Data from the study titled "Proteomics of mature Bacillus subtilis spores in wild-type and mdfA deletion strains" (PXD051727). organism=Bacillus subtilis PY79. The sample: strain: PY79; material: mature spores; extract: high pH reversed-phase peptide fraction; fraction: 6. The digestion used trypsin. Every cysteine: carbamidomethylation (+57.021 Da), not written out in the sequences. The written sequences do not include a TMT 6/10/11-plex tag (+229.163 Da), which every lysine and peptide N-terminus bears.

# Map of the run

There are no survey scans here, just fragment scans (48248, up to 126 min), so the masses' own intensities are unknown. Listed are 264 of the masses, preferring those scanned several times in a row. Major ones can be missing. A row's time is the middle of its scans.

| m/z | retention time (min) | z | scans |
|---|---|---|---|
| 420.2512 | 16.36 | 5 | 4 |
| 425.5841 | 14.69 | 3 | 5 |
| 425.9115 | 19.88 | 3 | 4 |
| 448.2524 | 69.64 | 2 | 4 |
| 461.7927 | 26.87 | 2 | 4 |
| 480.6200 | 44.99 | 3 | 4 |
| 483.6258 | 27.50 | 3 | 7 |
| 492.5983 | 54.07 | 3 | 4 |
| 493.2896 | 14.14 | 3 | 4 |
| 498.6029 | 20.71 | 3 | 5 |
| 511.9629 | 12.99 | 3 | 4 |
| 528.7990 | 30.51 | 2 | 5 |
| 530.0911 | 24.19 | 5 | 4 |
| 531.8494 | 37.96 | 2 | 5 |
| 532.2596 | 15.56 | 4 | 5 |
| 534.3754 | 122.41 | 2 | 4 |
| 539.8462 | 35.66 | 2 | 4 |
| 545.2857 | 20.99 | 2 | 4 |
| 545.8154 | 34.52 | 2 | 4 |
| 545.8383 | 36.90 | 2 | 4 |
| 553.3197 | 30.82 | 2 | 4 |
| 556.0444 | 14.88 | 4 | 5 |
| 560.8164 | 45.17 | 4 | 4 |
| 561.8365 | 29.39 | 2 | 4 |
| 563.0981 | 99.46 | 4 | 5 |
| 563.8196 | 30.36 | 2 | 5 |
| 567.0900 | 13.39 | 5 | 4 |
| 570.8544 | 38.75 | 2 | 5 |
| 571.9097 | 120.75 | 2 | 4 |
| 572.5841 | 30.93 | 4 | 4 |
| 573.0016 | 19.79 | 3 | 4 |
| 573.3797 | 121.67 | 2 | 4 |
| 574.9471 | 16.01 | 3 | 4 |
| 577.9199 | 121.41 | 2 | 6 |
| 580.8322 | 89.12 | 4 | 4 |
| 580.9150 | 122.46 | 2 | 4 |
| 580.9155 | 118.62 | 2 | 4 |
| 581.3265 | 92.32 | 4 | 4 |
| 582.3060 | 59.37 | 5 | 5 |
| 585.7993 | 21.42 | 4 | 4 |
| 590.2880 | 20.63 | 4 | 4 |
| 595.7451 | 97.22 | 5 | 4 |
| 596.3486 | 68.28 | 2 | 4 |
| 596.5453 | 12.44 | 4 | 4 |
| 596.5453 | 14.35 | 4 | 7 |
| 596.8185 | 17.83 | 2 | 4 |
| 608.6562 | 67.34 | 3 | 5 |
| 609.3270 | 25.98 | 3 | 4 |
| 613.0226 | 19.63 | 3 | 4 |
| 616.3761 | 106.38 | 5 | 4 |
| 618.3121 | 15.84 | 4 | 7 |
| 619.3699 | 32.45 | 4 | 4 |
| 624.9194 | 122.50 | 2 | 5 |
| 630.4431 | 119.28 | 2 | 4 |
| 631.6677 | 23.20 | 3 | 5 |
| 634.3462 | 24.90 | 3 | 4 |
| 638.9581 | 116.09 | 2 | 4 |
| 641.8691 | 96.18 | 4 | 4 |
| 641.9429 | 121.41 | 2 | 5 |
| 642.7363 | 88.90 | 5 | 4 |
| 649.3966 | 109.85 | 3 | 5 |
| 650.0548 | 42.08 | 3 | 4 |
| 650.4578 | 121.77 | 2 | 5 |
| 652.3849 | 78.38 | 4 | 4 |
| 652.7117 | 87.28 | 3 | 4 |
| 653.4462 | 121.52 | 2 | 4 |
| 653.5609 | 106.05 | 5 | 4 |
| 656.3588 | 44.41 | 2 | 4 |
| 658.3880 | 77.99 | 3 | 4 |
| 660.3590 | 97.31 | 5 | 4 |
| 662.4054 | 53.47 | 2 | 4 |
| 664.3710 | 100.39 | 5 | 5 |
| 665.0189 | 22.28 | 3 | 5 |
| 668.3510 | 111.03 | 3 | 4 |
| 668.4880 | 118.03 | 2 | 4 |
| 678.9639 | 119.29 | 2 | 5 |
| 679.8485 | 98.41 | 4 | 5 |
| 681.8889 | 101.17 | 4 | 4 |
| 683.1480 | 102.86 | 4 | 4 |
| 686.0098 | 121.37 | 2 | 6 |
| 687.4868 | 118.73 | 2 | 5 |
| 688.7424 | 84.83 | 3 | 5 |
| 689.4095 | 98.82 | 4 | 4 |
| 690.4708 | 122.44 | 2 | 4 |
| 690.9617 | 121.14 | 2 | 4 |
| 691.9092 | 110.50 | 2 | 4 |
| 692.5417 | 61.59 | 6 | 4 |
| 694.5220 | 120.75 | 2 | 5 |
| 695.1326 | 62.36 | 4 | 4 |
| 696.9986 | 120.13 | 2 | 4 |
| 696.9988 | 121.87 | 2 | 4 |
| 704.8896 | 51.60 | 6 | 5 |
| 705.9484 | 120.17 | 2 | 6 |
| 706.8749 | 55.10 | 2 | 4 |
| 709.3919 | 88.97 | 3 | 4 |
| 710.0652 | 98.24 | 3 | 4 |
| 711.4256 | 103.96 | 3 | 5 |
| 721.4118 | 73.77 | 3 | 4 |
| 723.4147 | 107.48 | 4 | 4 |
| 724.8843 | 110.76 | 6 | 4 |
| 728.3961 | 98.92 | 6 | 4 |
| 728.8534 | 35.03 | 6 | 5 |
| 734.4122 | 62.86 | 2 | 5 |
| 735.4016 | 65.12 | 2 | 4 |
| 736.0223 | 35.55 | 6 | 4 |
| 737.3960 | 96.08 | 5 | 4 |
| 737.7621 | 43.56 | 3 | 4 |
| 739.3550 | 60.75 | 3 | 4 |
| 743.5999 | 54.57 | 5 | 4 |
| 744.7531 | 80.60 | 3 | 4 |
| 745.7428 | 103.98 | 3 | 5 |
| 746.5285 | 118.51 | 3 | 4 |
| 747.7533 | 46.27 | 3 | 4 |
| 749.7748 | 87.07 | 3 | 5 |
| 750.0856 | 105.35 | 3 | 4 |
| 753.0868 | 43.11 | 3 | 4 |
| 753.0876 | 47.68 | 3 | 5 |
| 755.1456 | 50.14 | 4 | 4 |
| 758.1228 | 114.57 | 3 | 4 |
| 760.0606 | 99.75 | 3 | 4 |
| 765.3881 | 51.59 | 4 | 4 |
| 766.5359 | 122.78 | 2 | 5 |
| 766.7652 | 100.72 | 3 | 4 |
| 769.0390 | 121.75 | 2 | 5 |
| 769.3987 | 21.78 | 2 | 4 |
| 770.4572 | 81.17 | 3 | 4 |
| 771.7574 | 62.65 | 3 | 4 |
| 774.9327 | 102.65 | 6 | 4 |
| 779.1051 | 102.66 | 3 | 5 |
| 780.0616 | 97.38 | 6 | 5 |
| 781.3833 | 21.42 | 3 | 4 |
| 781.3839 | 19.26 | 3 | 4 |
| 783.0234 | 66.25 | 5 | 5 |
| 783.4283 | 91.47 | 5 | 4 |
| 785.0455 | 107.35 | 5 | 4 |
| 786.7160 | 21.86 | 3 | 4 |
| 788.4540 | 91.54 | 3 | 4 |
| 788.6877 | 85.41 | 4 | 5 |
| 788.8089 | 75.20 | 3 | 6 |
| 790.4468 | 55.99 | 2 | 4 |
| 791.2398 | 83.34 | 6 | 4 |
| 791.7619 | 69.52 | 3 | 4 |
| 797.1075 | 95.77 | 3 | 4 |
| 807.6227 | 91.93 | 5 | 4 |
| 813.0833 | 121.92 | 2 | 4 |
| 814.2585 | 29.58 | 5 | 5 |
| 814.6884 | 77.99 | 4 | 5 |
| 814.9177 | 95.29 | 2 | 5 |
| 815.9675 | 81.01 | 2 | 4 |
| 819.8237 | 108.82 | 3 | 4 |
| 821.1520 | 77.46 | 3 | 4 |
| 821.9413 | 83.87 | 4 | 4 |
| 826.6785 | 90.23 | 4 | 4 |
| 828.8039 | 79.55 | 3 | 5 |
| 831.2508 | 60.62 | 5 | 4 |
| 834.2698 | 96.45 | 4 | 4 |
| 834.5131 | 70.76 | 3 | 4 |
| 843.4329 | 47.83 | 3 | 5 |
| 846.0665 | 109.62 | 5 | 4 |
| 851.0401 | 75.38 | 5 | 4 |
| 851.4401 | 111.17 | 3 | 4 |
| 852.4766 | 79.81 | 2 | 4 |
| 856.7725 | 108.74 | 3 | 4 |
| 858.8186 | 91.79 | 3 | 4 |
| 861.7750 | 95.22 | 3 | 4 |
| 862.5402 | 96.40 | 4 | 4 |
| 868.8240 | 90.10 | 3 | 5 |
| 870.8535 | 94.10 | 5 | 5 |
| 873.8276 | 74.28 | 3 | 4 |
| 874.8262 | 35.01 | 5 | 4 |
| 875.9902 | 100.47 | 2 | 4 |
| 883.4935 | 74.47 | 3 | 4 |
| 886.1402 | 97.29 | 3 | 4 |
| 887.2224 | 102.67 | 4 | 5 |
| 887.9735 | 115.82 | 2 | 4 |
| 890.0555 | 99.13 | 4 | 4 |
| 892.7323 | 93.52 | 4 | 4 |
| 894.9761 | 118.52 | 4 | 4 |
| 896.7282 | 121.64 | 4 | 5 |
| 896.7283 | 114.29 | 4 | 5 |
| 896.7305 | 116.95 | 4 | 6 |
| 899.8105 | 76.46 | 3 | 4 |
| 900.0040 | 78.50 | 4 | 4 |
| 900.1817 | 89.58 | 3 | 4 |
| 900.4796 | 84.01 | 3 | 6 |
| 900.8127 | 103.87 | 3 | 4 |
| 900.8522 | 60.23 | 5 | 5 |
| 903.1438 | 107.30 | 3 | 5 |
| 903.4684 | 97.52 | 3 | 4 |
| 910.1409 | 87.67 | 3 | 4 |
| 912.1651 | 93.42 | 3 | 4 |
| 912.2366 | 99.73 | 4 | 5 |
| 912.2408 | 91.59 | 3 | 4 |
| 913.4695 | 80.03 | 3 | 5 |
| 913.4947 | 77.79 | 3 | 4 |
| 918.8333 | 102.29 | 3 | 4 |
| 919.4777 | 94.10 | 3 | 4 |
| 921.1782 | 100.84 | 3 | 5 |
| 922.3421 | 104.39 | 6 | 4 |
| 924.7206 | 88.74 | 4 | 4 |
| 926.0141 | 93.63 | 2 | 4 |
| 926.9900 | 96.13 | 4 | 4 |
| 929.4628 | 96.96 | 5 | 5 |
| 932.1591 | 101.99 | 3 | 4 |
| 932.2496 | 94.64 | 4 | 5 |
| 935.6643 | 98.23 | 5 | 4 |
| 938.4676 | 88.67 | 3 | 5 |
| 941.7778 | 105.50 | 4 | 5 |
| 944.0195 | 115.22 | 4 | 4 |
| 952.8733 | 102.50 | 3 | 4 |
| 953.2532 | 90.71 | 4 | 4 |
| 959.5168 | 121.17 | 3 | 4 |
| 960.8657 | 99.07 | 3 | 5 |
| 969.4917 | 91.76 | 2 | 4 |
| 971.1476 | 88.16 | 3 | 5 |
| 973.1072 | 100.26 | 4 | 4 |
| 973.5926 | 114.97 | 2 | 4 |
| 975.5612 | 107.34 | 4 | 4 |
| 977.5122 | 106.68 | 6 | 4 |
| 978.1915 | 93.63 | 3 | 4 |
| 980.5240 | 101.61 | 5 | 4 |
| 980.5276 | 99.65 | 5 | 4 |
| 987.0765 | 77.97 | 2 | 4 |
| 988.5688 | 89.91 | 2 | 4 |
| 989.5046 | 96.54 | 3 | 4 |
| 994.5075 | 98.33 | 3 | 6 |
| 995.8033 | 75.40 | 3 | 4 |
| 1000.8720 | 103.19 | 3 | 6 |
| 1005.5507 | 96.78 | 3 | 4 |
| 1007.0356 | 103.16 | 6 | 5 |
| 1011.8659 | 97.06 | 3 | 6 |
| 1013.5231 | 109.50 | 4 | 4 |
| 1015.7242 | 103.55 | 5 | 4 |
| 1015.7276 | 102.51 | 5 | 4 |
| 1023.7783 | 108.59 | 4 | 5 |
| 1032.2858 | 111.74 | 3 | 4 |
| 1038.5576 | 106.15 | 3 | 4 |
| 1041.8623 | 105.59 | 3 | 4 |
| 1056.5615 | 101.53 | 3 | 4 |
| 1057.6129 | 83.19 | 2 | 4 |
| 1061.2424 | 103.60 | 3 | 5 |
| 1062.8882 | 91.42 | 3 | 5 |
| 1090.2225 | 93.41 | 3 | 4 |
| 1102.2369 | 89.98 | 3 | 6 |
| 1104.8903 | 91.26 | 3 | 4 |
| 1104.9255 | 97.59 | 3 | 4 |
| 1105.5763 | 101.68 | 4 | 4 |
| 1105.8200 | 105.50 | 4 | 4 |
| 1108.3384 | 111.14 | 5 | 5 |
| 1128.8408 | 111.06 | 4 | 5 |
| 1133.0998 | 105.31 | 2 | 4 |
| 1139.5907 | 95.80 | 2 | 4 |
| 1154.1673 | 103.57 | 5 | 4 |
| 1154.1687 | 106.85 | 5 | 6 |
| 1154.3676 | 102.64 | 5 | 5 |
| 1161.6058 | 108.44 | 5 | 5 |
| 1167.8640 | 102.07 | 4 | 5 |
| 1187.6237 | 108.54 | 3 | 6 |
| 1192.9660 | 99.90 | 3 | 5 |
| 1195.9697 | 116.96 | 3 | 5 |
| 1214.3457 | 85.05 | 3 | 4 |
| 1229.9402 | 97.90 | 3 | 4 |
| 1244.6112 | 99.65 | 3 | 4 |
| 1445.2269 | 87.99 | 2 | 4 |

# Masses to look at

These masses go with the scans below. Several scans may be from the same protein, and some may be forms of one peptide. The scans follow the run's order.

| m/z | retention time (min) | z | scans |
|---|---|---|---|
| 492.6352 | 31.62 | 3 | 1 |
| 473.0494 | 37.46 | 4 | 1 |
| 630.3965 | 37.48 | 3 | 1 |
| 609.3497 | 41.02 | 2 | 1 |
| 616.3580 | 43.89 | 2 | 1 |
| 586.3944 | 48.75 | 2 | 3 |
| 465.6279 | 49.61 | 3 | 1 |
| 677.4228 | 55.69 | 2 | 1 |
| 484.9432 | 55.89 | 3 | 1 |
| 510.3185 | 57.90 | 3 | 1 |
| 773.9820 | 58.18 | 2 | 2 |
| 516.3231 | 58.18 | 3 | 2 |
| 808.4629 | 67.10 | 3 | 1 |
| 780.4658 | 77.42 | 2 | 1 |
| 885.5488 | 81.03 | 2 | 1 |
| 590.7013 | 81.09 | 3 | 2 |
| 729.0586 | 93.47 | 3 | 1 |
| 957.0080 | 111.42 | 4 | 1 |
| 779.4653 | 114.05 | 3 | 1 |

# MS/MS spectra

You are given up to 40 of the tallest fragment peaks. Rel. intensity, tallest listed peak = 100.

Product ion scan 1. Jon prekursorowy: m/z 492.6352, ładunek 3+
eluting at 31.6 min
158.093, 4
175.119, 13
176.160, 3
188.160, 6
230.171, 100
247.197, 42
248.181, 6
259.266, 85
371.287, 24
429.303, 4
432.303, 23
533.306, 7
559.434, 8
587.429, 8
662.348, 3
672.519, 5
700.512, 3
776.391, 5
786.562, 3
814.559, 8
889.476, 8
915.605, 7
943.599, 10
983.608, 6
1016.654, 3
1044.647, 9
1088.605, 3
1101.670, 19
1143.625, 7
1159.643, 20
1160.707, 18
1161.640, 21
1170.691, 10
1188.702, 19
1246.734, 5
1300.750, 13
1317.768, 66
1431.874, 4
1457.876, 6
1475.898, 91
Peptide candidates:
1) KLNETGSLR - near certain, 99%
Peak annotations: y1-NH3 (158.09), y1 (175.12), whole tag (230.17), y5 (533.31), a1 (559.43), b1 (587.43), y6 (662.35), a2 (672.52), b2 (700.51), y7 (776.39), a3 (786.56), b3 (814.56), y8 (889.48), a4 (915.61), b4 (943.60), a5 (1016.65), b5 (1044.65), b6 (1101.67), a7 (1160.71), b7-H2O (1170.69), b7 (1188.70), precursor (1475.90)

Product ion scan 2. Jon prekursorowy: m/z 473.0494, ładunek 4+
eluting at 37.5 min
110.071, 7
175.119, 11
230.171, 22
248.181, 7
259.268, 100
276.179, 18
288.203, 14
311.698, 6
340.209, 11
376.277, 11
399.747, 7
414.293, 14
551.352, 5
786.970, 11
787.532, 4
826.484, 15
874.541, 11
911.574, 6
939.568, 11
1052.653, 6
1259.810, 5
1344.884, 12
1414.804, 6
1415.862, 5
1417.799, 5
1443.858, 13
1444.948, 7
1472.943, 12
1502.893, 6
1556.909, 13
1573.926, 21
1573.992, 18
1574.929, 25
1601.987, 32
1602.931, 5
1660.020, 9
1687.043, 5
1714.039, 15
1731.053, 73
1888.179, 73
Peptide candidates:
1) GKTEIKQELR - very likely, 90%
Peak annotations: y1 (175.12), whole tag (230.17), y2 (288.20), b4 (874.54), b6 (1344.88), a7 (1444.95), b7 (1472.94), a8 (1573.99), b8 (1601.99)

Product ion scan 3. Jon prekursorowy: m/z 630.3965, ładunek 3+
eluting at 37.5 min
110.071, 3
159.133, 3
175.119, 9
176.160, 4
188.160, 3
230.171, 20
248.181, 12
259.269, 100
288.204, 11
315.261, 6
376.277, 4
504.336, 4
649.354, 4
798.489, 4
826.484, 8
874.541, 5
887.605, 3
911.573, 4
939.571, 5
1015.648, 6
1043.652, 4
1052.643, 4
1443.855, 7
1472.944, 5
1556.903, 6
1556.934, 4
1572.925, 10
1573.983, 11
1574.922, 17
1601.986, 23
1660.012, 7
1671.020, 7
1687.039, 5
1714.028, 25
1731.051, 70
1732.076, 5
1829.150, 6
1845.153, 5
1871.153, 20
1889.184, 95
Same neutral mass as scan 2, in a different charge state and at about the same time. Recurring here: that scan's b4, b7, b8, y1 and y2.
Peptide candidates:
1) GKTEIKQELR - very likely, 90%
Peak annotations: y1 (175.12), whole tag (230.17), y2 (288.20), b4 (874.54), y6 (1015.65), b7 (1472.94), a8 (1573.98), b8 (1601.99), precursor (1889.18)

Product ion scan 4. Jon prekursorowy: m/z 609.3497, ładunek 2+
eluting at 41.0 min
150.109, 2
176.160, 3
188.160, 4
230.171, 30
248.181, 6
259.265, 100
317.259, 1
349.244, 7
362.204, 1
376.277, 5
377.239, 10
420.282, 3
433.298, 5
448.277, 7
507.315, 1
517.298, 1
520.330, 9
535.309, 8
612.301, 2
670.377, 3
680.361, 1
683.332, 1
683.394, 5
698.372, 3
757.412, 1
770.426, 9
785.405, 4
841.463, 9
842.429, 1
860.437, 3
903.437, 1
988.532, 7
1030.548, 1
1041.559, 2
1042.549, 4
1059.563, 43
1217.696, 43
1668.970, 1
Peptide candidates:
1) FASYSGK - near certain, 99%
Peak annotations: whole tag (230.17), a1 (349.24), y1 (376.28), b1 (377.24), a2 (420.28), y2 (433.30), b2 (448.28), a3 (507.32), b3-H2O (517.30), y3 (520.33), b3 (535.31), a4 (670.38), b4-H2O (680.36), y4 (683.39), b4 (698.37), a5 (757.41), y5 (770.43), b5 (785.41), y6 (841.46), b6 (842.43), precursor (1217.70)

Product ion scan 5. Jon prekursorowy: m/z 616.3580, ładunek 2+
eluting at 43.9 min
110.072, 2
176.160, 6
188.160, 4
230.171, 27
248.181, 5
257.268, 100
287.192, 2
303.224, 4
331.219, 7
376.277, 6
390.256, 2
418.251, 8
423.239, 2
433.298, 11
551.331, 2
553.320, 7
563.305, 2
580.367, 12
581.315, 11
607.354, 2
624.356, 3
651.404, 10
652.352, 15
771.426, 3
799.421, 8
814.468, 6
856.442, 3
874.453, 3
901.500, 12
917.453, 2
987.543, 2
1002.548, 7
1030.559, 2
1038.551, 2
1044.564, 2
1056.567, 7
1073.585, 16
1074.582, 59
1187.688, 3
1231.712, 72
Peptide candidates:
1) TSYAFGK - near certain, 99%
Peak annotations: whole tag (230.17), a1 (303.22), b1 (331.22), y1 (376.28), a2 (390.26), b2 (418.25), y2 (433.30), a3 (553.32), b3-H2O (563.31), y3 (580.37), b3 (581.32), precursor-H2O++ (607.35), a4 (624.36), y4 (651.40), b4 (652.35), a5 (771.43), b5 (799.42), y5 (814.47), b6 (856.44), y6 (901.50), precursor (1231.71)

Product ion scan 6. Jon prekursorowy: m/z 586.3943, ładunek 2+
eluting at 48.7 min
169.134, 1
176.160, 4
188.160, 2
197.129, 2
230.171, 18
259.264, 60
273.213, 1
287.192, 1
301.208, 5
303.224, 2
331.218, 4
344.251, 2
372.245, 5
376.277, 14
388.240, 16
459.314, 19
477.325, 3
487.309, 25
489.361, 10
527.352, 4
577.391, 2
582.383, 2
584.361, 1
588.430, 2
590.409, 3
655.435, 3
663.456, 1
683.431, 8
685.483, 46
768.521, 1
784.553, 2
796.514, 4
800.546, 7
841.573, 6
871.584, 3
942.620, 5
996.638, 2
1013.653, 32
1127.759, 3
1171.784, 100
Peptide candidates:
1) TGVPVIK - near certain, 99%
Peak annotations: whole tag (230.17), a1 (303.22), b1 (331.22), y1 (376.28), b2 (388.24), a3 (459.31), b3 (487.31), y2 (489.36), precursor-H2O++ (577.39), b4 (584.36), y3 (588.43), a5 (655.44), b5 (683.43), y4 (685.48), a6 (768.52), y5 (784.55), b6 (796.51), y6 (841.57), precursor (1171.78)
Probable second peptide in the scan: AAPILTK, 2+, precursor 586.39. Ions: b2 (372.25), y2 (477.33), b4 (582.38), y3 (590.41), y5 (800.55), y6 (871.58)

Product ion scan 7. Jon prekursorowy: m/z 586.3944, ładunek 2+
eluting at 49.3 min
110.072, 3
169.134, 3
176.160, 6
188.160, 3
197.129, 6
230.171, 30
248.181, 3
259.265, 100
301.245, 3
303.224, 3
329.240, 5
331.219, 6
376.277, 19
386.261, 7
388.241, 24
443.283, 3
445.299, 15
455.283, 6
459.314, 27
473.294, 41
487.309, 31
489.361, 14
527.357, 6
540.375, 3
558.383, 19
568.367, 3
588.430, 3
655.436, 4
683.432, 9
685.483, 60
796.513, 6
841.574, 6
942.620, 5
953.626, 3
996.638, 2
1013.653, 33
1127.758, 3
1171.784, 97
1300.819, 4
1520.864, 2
Same precursor as scan 6. Shared peaks include scan 6's b3, b5, b6, y1, y2, y3, y4 and y6.
Peptide candidates:
1) TGVPVIK - near certain, 99%
Peak annotations: whole tag (230.17), a1 (303.22), b1 (331.22), y1 (376.28), b2 (388.24), a3 (459.31), b3 (487.31), y2 (489.36), y3 (588.43), a5 (655.44), b5 (683.43), y4 (685.48), b6 (796.51), y6 (841.57), precursor (1171.78)

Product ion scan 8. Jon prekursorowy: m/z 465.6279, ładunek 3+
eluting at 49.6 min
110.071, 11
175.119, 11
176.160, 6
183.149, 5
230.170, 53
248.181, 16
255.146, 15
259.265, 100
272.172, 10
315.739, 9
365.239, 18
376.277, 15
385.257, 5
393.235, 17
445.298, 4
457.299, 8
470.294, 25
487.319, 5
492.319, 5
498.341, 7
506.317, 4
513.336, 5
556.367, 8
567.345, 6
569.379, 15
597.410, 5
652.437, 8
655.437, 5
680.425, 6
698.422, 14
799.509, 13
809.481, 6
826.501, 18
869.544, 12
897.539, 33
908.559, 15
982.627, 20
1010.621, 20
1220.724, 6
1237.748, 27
Peptide candidates:
1) TRPIEAIIPR - near certain, 99%
Peak annotations: y1 (175.12), whole tag (230.17), y2-NH3 (255.15), y2 (272.17), y3 (385.26), b2-NH3 (470.29), b2 (487.32), y4 (498.34), b3-NH3 (567.35), y5 (569.38), b4-NH3 (680.43), y6 (698.42), b5-NH3 (809.48), b5 (826.50), a6 (869.54), b6 (897.54), y8 (908.56), a7 (982.63), b7 (1010.62)

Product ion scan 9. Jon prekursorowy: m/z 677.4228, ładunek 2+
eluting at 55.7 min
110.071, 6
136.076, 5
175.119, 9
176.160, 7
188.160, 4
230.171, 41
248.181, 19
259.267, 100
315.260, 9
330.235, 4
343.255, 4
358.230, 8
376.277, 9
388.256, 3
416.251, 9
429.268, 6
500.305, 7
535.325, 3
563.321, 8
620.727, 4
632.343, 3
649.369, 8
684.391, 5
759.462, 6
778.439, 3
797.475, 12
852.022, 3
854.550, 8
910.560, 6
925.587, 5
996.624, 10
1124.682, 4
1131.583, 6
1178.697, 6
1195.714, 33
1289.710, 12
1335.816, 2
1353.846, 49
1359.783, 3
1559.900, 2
Peptide candidates:
1) QAAPSLIVVAR - near certain, 99%
Peak annotations: y1 (175.12), whole tag (230.17), a1 (330.24), b1 (358.23), b2 (429.27), b3 (500.31), b5 (684.39), b6 (797.48), y8 (854.55), b7 (910.56), y9 (925.59), y10 (996.62), precursor (1353.85)

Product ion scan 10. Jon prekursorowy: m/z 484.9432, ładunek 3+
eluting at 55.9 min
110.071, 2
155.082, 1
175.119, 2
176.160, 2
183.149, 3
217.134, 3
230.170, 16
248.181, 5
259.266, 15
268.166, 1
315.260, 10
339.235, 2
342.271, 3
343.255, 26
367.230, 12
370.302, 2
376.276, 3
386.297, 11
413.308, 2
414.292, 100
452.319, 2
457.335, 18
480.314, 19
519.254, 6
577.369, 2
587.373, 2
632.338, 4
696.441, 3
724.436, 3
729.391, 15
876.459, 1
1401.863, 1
Peptide candidates:
1) HLPFPITNER - near certain, 99%
Peak annotations: imm. H (110.07), y1 (175.12), whole tag (230.17), a1 (339.24), b1 (367.23), a2 (452.32), b2 (480.31), y4 (519.25), b3 (577.37), y5 (632.34), a4 (696.44), b4 (724.44), y6 (729.39), y7 (876.46)

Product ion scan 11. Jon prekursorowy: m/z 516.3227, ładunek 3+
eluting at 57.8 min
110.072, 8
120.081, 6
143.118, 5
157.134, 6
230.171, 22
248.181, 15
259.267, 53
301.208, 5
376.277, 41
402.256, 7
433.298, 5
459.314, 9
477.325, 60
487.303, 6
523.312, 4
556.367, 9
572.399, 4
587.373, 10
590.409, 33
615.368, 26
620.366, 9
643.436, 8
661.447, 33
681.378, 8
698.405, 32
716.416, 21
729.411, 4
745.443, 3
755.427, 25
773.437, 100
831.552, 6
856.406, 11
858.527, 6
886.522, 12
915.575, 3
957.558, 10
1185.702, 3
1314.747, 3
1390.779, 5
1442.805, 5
Peptide candidates:
1) ATNVTGIALTK - near certain, 99%
Peak annotations: whole tag (230.17), b1 (301.21), y1 (376.28), b2 (402.26), y2-H2O (459.31), y2 (477.33), y3-H2O (572.40), a4 (587.37), y3 (590.41), b4 (615.37), y4-H2O (643.44), y4 (661.45), b5-H2O (698.41), b5 (716.42), a6 (745.44), b6-H2O (755.43), b6 (773.44), y6 (831.55), a7 (858.53), b7 (886.52), y7-NH3 (915.58), b8 (957.56)

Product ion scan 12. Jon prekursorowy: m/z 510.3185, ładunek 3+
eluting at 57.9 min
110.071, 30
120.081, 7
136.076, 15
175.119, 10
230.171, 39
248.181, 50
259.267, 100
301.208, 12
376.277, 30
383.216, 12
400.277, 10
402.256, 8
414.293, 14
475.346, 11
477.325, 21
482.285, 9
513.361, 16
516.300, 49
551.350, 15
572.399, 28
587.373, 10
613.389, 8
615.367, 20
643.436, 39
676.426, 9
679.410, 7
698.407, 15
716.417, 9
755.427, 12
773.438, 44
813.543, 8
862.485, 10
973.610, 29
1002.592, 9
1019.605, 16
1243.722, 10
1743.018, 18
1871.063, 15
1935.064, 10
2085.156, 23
Peptide candidates:
1) ATNVTGIALT[-18.0106]K - long shot, 30%
Peak annotations: whole tag (230.17), b1 (301.21), y1 (376.28), b2 (402.26), b3 (516.30), y3 (572.40), a4 (587.37), b4 (615.37), y4 (643.44), b5-H2O (698.41), b5 (716.42), b6-H2O (755.43), b6 (773.44), y6 (813.54)

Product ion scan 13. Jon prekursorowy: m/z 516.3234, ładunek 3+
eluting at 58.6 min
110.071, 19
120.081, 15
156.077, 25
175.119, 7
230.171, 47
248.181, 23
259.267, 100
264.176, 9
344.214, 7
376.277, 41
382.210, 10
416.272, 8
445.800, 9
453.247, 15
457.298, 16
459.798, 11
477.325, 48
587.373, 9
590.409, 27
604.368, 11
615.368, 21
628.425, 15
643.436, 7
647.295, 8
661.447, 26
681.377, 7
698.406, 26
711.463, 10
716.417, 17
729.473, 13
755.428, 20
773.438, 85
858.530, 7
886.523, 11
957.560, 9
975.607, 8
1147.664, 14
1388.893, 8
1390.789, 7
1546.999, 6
Same precursor as scan 11. The peaks in common include scan 11's b5, b6, b7, b8, y1, y2, y3 and y4.
Peptide candidates:
1) ATNVTGIALTK - near certain, 99%
Peak annotations: whole tag (230.17), y1 (376.28), y2 (477.33), a4 (587.37), y3 (590.41), b4 (615.37), y4-H2O (643.44), y4 (661.45), b5-H2O (698.41), b5 (716.42), b6-H2O (755.43), b6 (773.44), a7 (858.53), b7 (886.52), b8 (957.56)

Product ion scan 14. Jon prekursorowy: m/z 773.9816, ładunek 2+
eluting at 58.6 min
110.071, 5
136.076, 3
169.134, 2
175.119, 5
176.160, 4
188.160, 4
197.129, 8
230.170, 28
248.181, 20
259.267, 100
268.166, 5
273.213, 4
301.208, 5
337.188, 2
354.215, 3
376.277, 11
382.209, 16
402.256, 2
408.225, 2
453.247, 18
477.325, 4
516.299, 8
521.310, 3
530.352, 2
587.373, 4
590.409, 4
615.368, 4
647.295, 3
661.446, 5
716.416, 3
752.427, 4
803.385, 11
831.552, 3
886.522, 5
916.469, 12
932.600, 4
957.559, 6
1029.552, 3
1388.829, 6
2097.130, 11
Same neutral mass as scan 13, at another charge and at about the same time. Shared peaks include scan 13's b4, b5, b7, b8, y1, y2, y3 and y4.
Peptide candidates:
1) ATNVTGIALTK - near certain, 99%
Peak annotations: whole tag (230.17), a1 (273.21), b1 (301.21), y1 (376.28), b2 (402.26), y2 (477.33), b3 (516.30), a4 (587.37), y3 (590.41), b4 (615.37), y4 (661.45), b5 (716.42), y6 (831.55), b7 (886.52), y7 (932.60), b8 (957.56)

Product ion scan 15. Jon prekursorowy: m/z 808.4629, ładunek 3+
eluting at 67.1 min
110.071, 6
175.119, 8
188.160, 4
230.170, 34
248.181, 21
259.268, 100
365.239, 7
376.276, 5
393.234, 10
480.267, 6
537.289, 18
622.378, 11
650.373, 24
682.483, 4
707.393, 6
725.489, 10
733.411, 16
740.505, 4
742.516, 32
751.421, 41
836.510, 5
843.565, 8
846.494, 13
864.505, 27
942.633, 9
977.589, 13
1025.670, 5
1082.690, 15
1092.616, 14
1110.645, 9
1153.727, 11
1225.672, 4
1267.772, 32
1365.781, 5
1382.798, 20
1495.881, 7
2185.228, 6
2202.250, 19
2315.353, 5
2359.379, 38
Peptide candidates:
1) YSGITLIN[+0.9840]NAGM[+15.9949]VTPIKR - very likely, 95%
Peak annotations: y1 (175.12), whole tag (230.17), a1 (365.24), b1 (393.23), b2 (480.27), b3 (537.29), a4 (622.38), b4 (650.37), y4-NH3 (725.49), b5-H2O (733.41), y4 (742.52), b5 (751.42), a6 (836.51), y5 (843.57), b6-H2O (846.49), b6 (864.51), y6 (942.63), b7 (977.59), y7-CH4SO (1025.67), y8-CH4SO (1082.69), b8 (1092.62), y9-CH4SO (1153.73), y10-CH4SO (1267.77), y11-CH4SO (1382.80), y12-CH4SO (1495.88)

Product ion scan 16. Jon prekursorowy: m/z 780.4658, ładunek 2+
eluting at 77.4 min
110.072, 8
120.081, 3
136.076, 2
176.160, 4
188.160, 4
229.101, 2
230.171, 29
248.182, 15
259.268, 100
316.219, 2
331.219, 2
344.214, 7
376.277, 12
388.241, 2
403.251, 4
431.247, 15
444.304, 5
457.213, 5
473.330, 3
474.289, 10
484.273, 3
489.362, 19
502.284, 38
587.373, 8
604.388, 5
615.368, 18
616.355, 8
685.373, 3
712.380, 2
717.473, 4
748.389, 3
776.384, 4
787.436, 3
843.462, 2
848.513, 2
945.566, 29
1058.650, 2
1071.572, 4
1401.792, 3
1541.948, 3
Peptide candidates:
1) NSAIPMLDLK - near certain, 99%
Peak annotations: internal PM (229.10), whole tag (230.17), a1 (316.22), b1 (344.21), y1 (376.28), a2 (403.25), b2 (431.25), internal PMLD (457.21), a3 (474.29), b3-H2O (484.27), y2 (489.36), b3 (502.28), a4 (587.37), y3 (604.39), b4 (615.37), y4 (717.47), b6 (843.46), y5 (848.51), y6 (945.57), y7 (1058.65), b8 (1071.57)

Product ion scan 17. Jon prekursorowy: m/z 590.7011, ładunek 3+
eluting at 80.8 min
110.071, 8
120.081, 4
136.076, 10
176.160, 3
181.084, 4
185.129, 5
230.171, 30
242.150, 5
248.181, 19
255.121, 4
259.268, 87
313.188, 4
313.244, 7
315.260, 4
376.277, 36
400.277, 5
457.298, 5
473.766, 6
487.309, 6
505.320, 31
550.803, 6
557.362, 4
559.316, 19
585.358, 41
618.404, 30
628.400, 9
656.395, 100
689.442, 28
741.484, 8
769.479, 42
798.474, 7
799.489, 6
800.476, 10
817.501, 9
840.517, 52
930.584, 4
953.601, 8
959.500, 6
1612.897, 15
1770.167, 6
Peptide candidates:
1) GLGQAIALQALEK - near certain, 99%
Peak annotations: internal AI (185.13), whole tag (230.17), internal LQ (242.15), internal QAI (313.19), y1 (376.28), b2 (400.28), b3 (457.30), y2-H2O (487.31), y2 (505.32), a4 (557.36), b4 (585.36), y3 (618.40), a5 (628.40), b5 (656.40), y4 (689.44), a6 (741.48), b6 (769.48), y5-H2O (799.49), y5-NH3 (800.48), y5 (817.50), b7 (840.52), y6 (930.58), b8 (953.60)

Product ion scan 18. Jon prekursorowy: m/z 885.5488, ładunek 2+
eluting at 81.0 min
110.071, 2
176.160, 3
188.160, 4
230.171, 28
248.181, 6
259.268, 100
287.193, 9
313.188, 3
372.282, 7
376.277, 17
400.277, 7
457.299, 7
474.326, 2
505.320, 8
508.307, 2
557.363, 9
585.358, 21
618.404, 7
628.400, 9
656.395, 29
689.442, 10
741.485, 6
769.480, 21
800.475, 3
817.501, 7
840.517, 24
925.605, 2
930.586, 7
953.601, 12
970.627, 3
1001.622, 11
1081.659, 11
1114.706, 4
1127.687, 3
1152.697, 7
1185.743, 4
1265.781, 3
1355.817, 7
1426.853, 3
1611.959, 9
Same neutral mass as scan 17, in a different charge state and at about the same time. The peaks in common include scan 17's b7, b8, y1, y2, y3, y4, y5 and y6.
Peptide candidates:
1) GLGQAIALQALEK - near certain, 99%
Peak annotations: whole tag (230.17), b1 (287.19), internal QAI (313.19), a2 (372.28), y1 (376.28), b2 (400.28), b3 (457.30), y2 (505.32), a4 (557.36), b4 (585.36), y3 (618.40), a5 (628.40), b5 (656.40), y4 (689.44), a6 (741.49), b6 (769.48), y5-NH3 (800.48), y5 (817.50), b7 (840.52), a8 (925.61), y6 (930.59), b8 (953.60), y7 (1001.62), b9 (1081.66), y8 (1114.71), b10 (1152.70), y9 (1185.74), b11 (1265.78)

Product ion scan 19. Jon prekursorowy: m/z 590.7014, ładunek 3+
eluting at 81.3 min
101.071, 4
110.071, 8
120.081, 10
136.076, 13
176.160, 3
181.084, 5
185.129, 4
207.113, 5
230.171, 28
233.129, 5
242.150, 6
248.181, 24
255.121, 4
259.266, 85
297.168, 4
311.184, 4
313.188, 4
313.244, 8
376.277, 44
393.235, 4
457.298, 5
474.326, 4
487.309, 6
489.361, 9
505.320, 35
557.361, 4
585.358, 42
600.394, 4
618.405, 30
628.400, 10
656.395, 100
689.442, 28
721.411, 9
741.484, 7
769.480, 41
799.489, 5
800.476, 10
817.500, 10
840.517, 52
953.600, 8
Same neutral mass as scan 18, in a different charge state and at about the same time. Shared peaks include scan 18's b6, b7, b8, y1, y2, y3, y4 and y5.
Peptide candidates:
1) GLGQAIALQALEK - near certain, 99%
Peak annotations: imm. Q (101.07), internal AI (185.13), whole tag (230.17), internal LQ (242.15), internal QAI (313.19), y1 (376.28), b3 (457.30), y2-H2O (487.31), y2 (505.32), a4 (557.36), b4 (585.36), y3-H2O (600.39), y3 (618.41), a5 (628.40), b5 (656.40), y4 (689.44), a6 (741.48), b6 (769.48), y5-H2O (799.49), y5-NH3 (800.48), y5 (817.50), b7 (840.52), b8 (953.60)

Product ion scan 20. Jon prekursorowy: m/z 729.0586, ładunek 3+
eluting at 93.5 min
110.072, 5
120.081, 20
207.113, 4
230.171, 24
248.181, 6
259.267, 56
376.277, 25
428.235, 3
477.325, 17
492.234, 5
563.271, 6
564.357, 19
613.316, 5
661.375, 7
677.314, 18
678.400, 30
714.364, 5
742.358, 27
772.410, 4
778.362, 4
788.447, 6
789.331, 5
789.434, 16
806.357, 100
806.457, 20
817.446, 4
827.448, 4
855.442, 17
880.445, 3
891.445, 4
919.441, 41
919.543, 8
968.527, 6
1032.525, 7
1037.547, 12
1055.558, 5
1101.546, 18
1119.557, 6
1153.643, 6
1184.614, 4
Peptide candidates:
1) M[+15.9949]DANEIISFIQNSTK - near certain, 99%
Peak annotations: imm. F (120.08), whole tag (230.17), y1 (376.28), b2-CH4SO (428.24), y2 (477.33), b2 (492.23), b3 (563.27), y3 (564.36), b4-CH4SO (613.32), y4-NH3 (661.38), b4 (677.31), y4 (678.40), b5-CH4SO (742.36), a5 (778.36), y5-H2O (788.45), b5-NH3 (789.33), y5-NH3 (789.43), b5 (806.36), y5 (806.46), b6-CH4SO (855.44), a6 (891.45), b6 (919.44), y6 (919.54), b7-CH4SO (968.53), b7 (1032.53), b8-CH4SO (1055.56), b8-H2O (1101.55), b8 (1119.56), y8 (1153.64)

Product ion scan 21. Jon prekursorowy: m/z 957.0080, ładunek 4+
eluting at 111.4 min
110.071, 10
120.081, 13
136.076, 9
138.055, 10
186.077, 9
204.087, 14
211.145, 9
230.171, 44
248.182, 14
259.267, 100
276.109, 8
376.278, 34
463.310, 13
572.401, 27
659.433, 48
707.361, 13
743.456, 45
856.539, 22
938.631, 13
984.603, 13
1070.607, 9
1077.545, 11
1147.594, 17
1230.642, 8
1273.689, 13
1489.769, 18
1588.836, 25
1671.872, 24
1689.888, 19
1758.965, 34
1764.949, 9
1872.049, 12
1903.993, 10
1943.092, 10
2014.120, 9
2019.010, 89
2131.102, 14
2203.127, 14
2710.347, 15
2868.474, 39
Peptide candidates:
1) LSEIAIQVSSVYTGIGSDGM[+15.9949]ILICPSDQAPVK as its M+2 isotope - very likely, 90%
Peak annotations: imm. Y (136.08), whole tag (230.17), y1 (376.28), y3 (572.40), b5 (743.46), b6 (856.54), b7 (984.60), y8 (1070.61), y9 (1230.64), y19 (2203.13)

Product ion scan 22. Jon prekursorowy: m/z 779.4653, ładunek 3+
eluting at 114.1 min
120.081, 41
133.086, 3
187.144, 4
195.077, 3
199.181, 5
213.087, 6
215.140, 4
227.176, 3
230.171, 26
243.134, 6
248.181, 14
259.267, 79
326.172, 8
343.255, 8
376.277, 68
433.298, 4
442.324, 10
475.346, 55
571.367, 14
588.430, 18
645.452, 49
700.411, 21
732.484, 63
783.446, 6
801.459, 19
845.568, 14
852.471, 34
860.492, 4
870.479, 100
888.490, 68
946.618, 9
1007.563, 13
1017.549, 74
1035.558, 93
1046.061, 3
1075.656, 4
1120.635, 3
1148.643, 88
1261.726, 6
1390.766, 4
Peptide candidates:
1) LVEETSFLIETLSGLVK - near certain, 99%
Peak annotations: imm. F (120.08), internal TL-CO (187.14), internal LI-CO (199.18), internal TL (215.14), internal LI (227.18), whole tag (230.17), internal IE (243.13), b1 (343.26), y1 (376.28), b2 (442.32), y2 (475.35), b3 (571.37), y3 (588.43), y4 (645.45), b4 (700.41), y5 (732.48), b5-H2O (783.45), b5 (801.46), y6 (845.57), a6 (860.49), b6-H2O (870.48), b6 (888.49), y7 (946.62), a7 (1007.56), b7-H2O (1017.55), b7 (1035.56), y8 (1075.66), b8 (1148.64), b9 (1261.73), b10 (1390.77)

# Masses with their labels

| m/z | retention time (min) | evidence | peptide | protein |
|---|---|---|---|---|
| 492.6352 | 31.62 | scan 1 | KLNETGSLR | yueD |
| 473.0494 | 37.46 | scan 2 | GKTEIKQELR | dapH |
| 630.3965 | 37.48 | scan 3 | GKTEIKQELR | dapH |
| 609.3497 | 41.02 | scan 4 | FASYSGK | yueD |
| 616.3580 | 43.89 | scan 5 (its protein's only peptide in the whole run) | TSYAFGK | yjfA (rests on one peptide) |
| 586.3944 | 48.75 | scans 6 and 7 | TGVPVIK | ftsY |
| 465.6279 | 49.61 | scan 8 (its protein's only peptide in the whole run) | TRPIEAIIPR | yhfS (rests on one peptide) |
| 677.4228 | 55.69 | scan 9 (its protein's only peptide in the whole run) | QAAPSLIVVAR | mmgF (rests on one peptide) |
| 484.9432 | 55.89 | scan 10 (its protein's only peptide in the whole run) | HLPFPITNER | yjbI (rests on one peptide) |
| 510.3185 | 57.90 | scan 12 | ATNVTGIALT[-18.0106]K (only a guess) | ftsY, if the peptide is right |
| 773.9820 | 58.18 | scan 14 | ATNVTGIALTK | ftsY |
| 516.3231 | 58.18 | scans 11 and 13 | ATNVTGIALTK | ftsY |
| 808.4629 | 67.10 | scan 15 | YSGITLIN[+0.9840]NAGM[+15.9949]VTPIKR | yueD |
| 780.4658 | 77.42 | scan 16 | NSAIPMLDLK | dapH |
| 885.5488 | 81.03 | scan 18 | GLGQAIALQALEK | yueD |
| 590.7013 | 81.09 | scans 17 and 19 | GLGQAIALQALEK | yueD |
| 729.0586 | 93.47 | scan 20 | M[+15.9949]DANEIISFIQNSTK | dapH |
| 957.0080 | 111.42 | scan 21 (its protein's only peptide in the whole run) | LSEIAIQVSSVYTGIGSDGM[+15.9949]ILICPSDQAPVK as its M+2 isotope | dapF (rests on one peptide) |
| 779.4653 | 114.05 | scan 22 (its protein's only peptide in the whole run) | LVEETSFLIETLSGLVK | dapF (rests on one peptide) |

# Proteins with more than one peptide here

- Scans 1, 4, 15, 17, 18 and 19: 4 peptides of Benzil reductase ((S)-benzoin forming) (yueD, O32099). These scans cover residues 12-24, 72-89, 120-126 and 206-214 of its 243 residues.
- Scans 2, 3, 16 and 20: 3 peptides of 2,3,4,5-tetrahydropyridine-2,6-dicarboxylate N-acetyltransferase (dapH, O34981). These scans cover residues 4-18, 79-88 and 225-234 of its 236 residues.
- Scans 6, 7, 11, 13 and 14: 2 peptides of Signal recognition particle receptor FtsY (ftsY, P51835). These scans cover residues 174-180 and 264-274 of its 329 residues. Scan 12 may belong here too.
- Scans 21 and 22: 2 peptides of Diaminopimelate epimerase (dapF, O32114). These scans cover residues 31-62 and 92-108 of its 284 residues.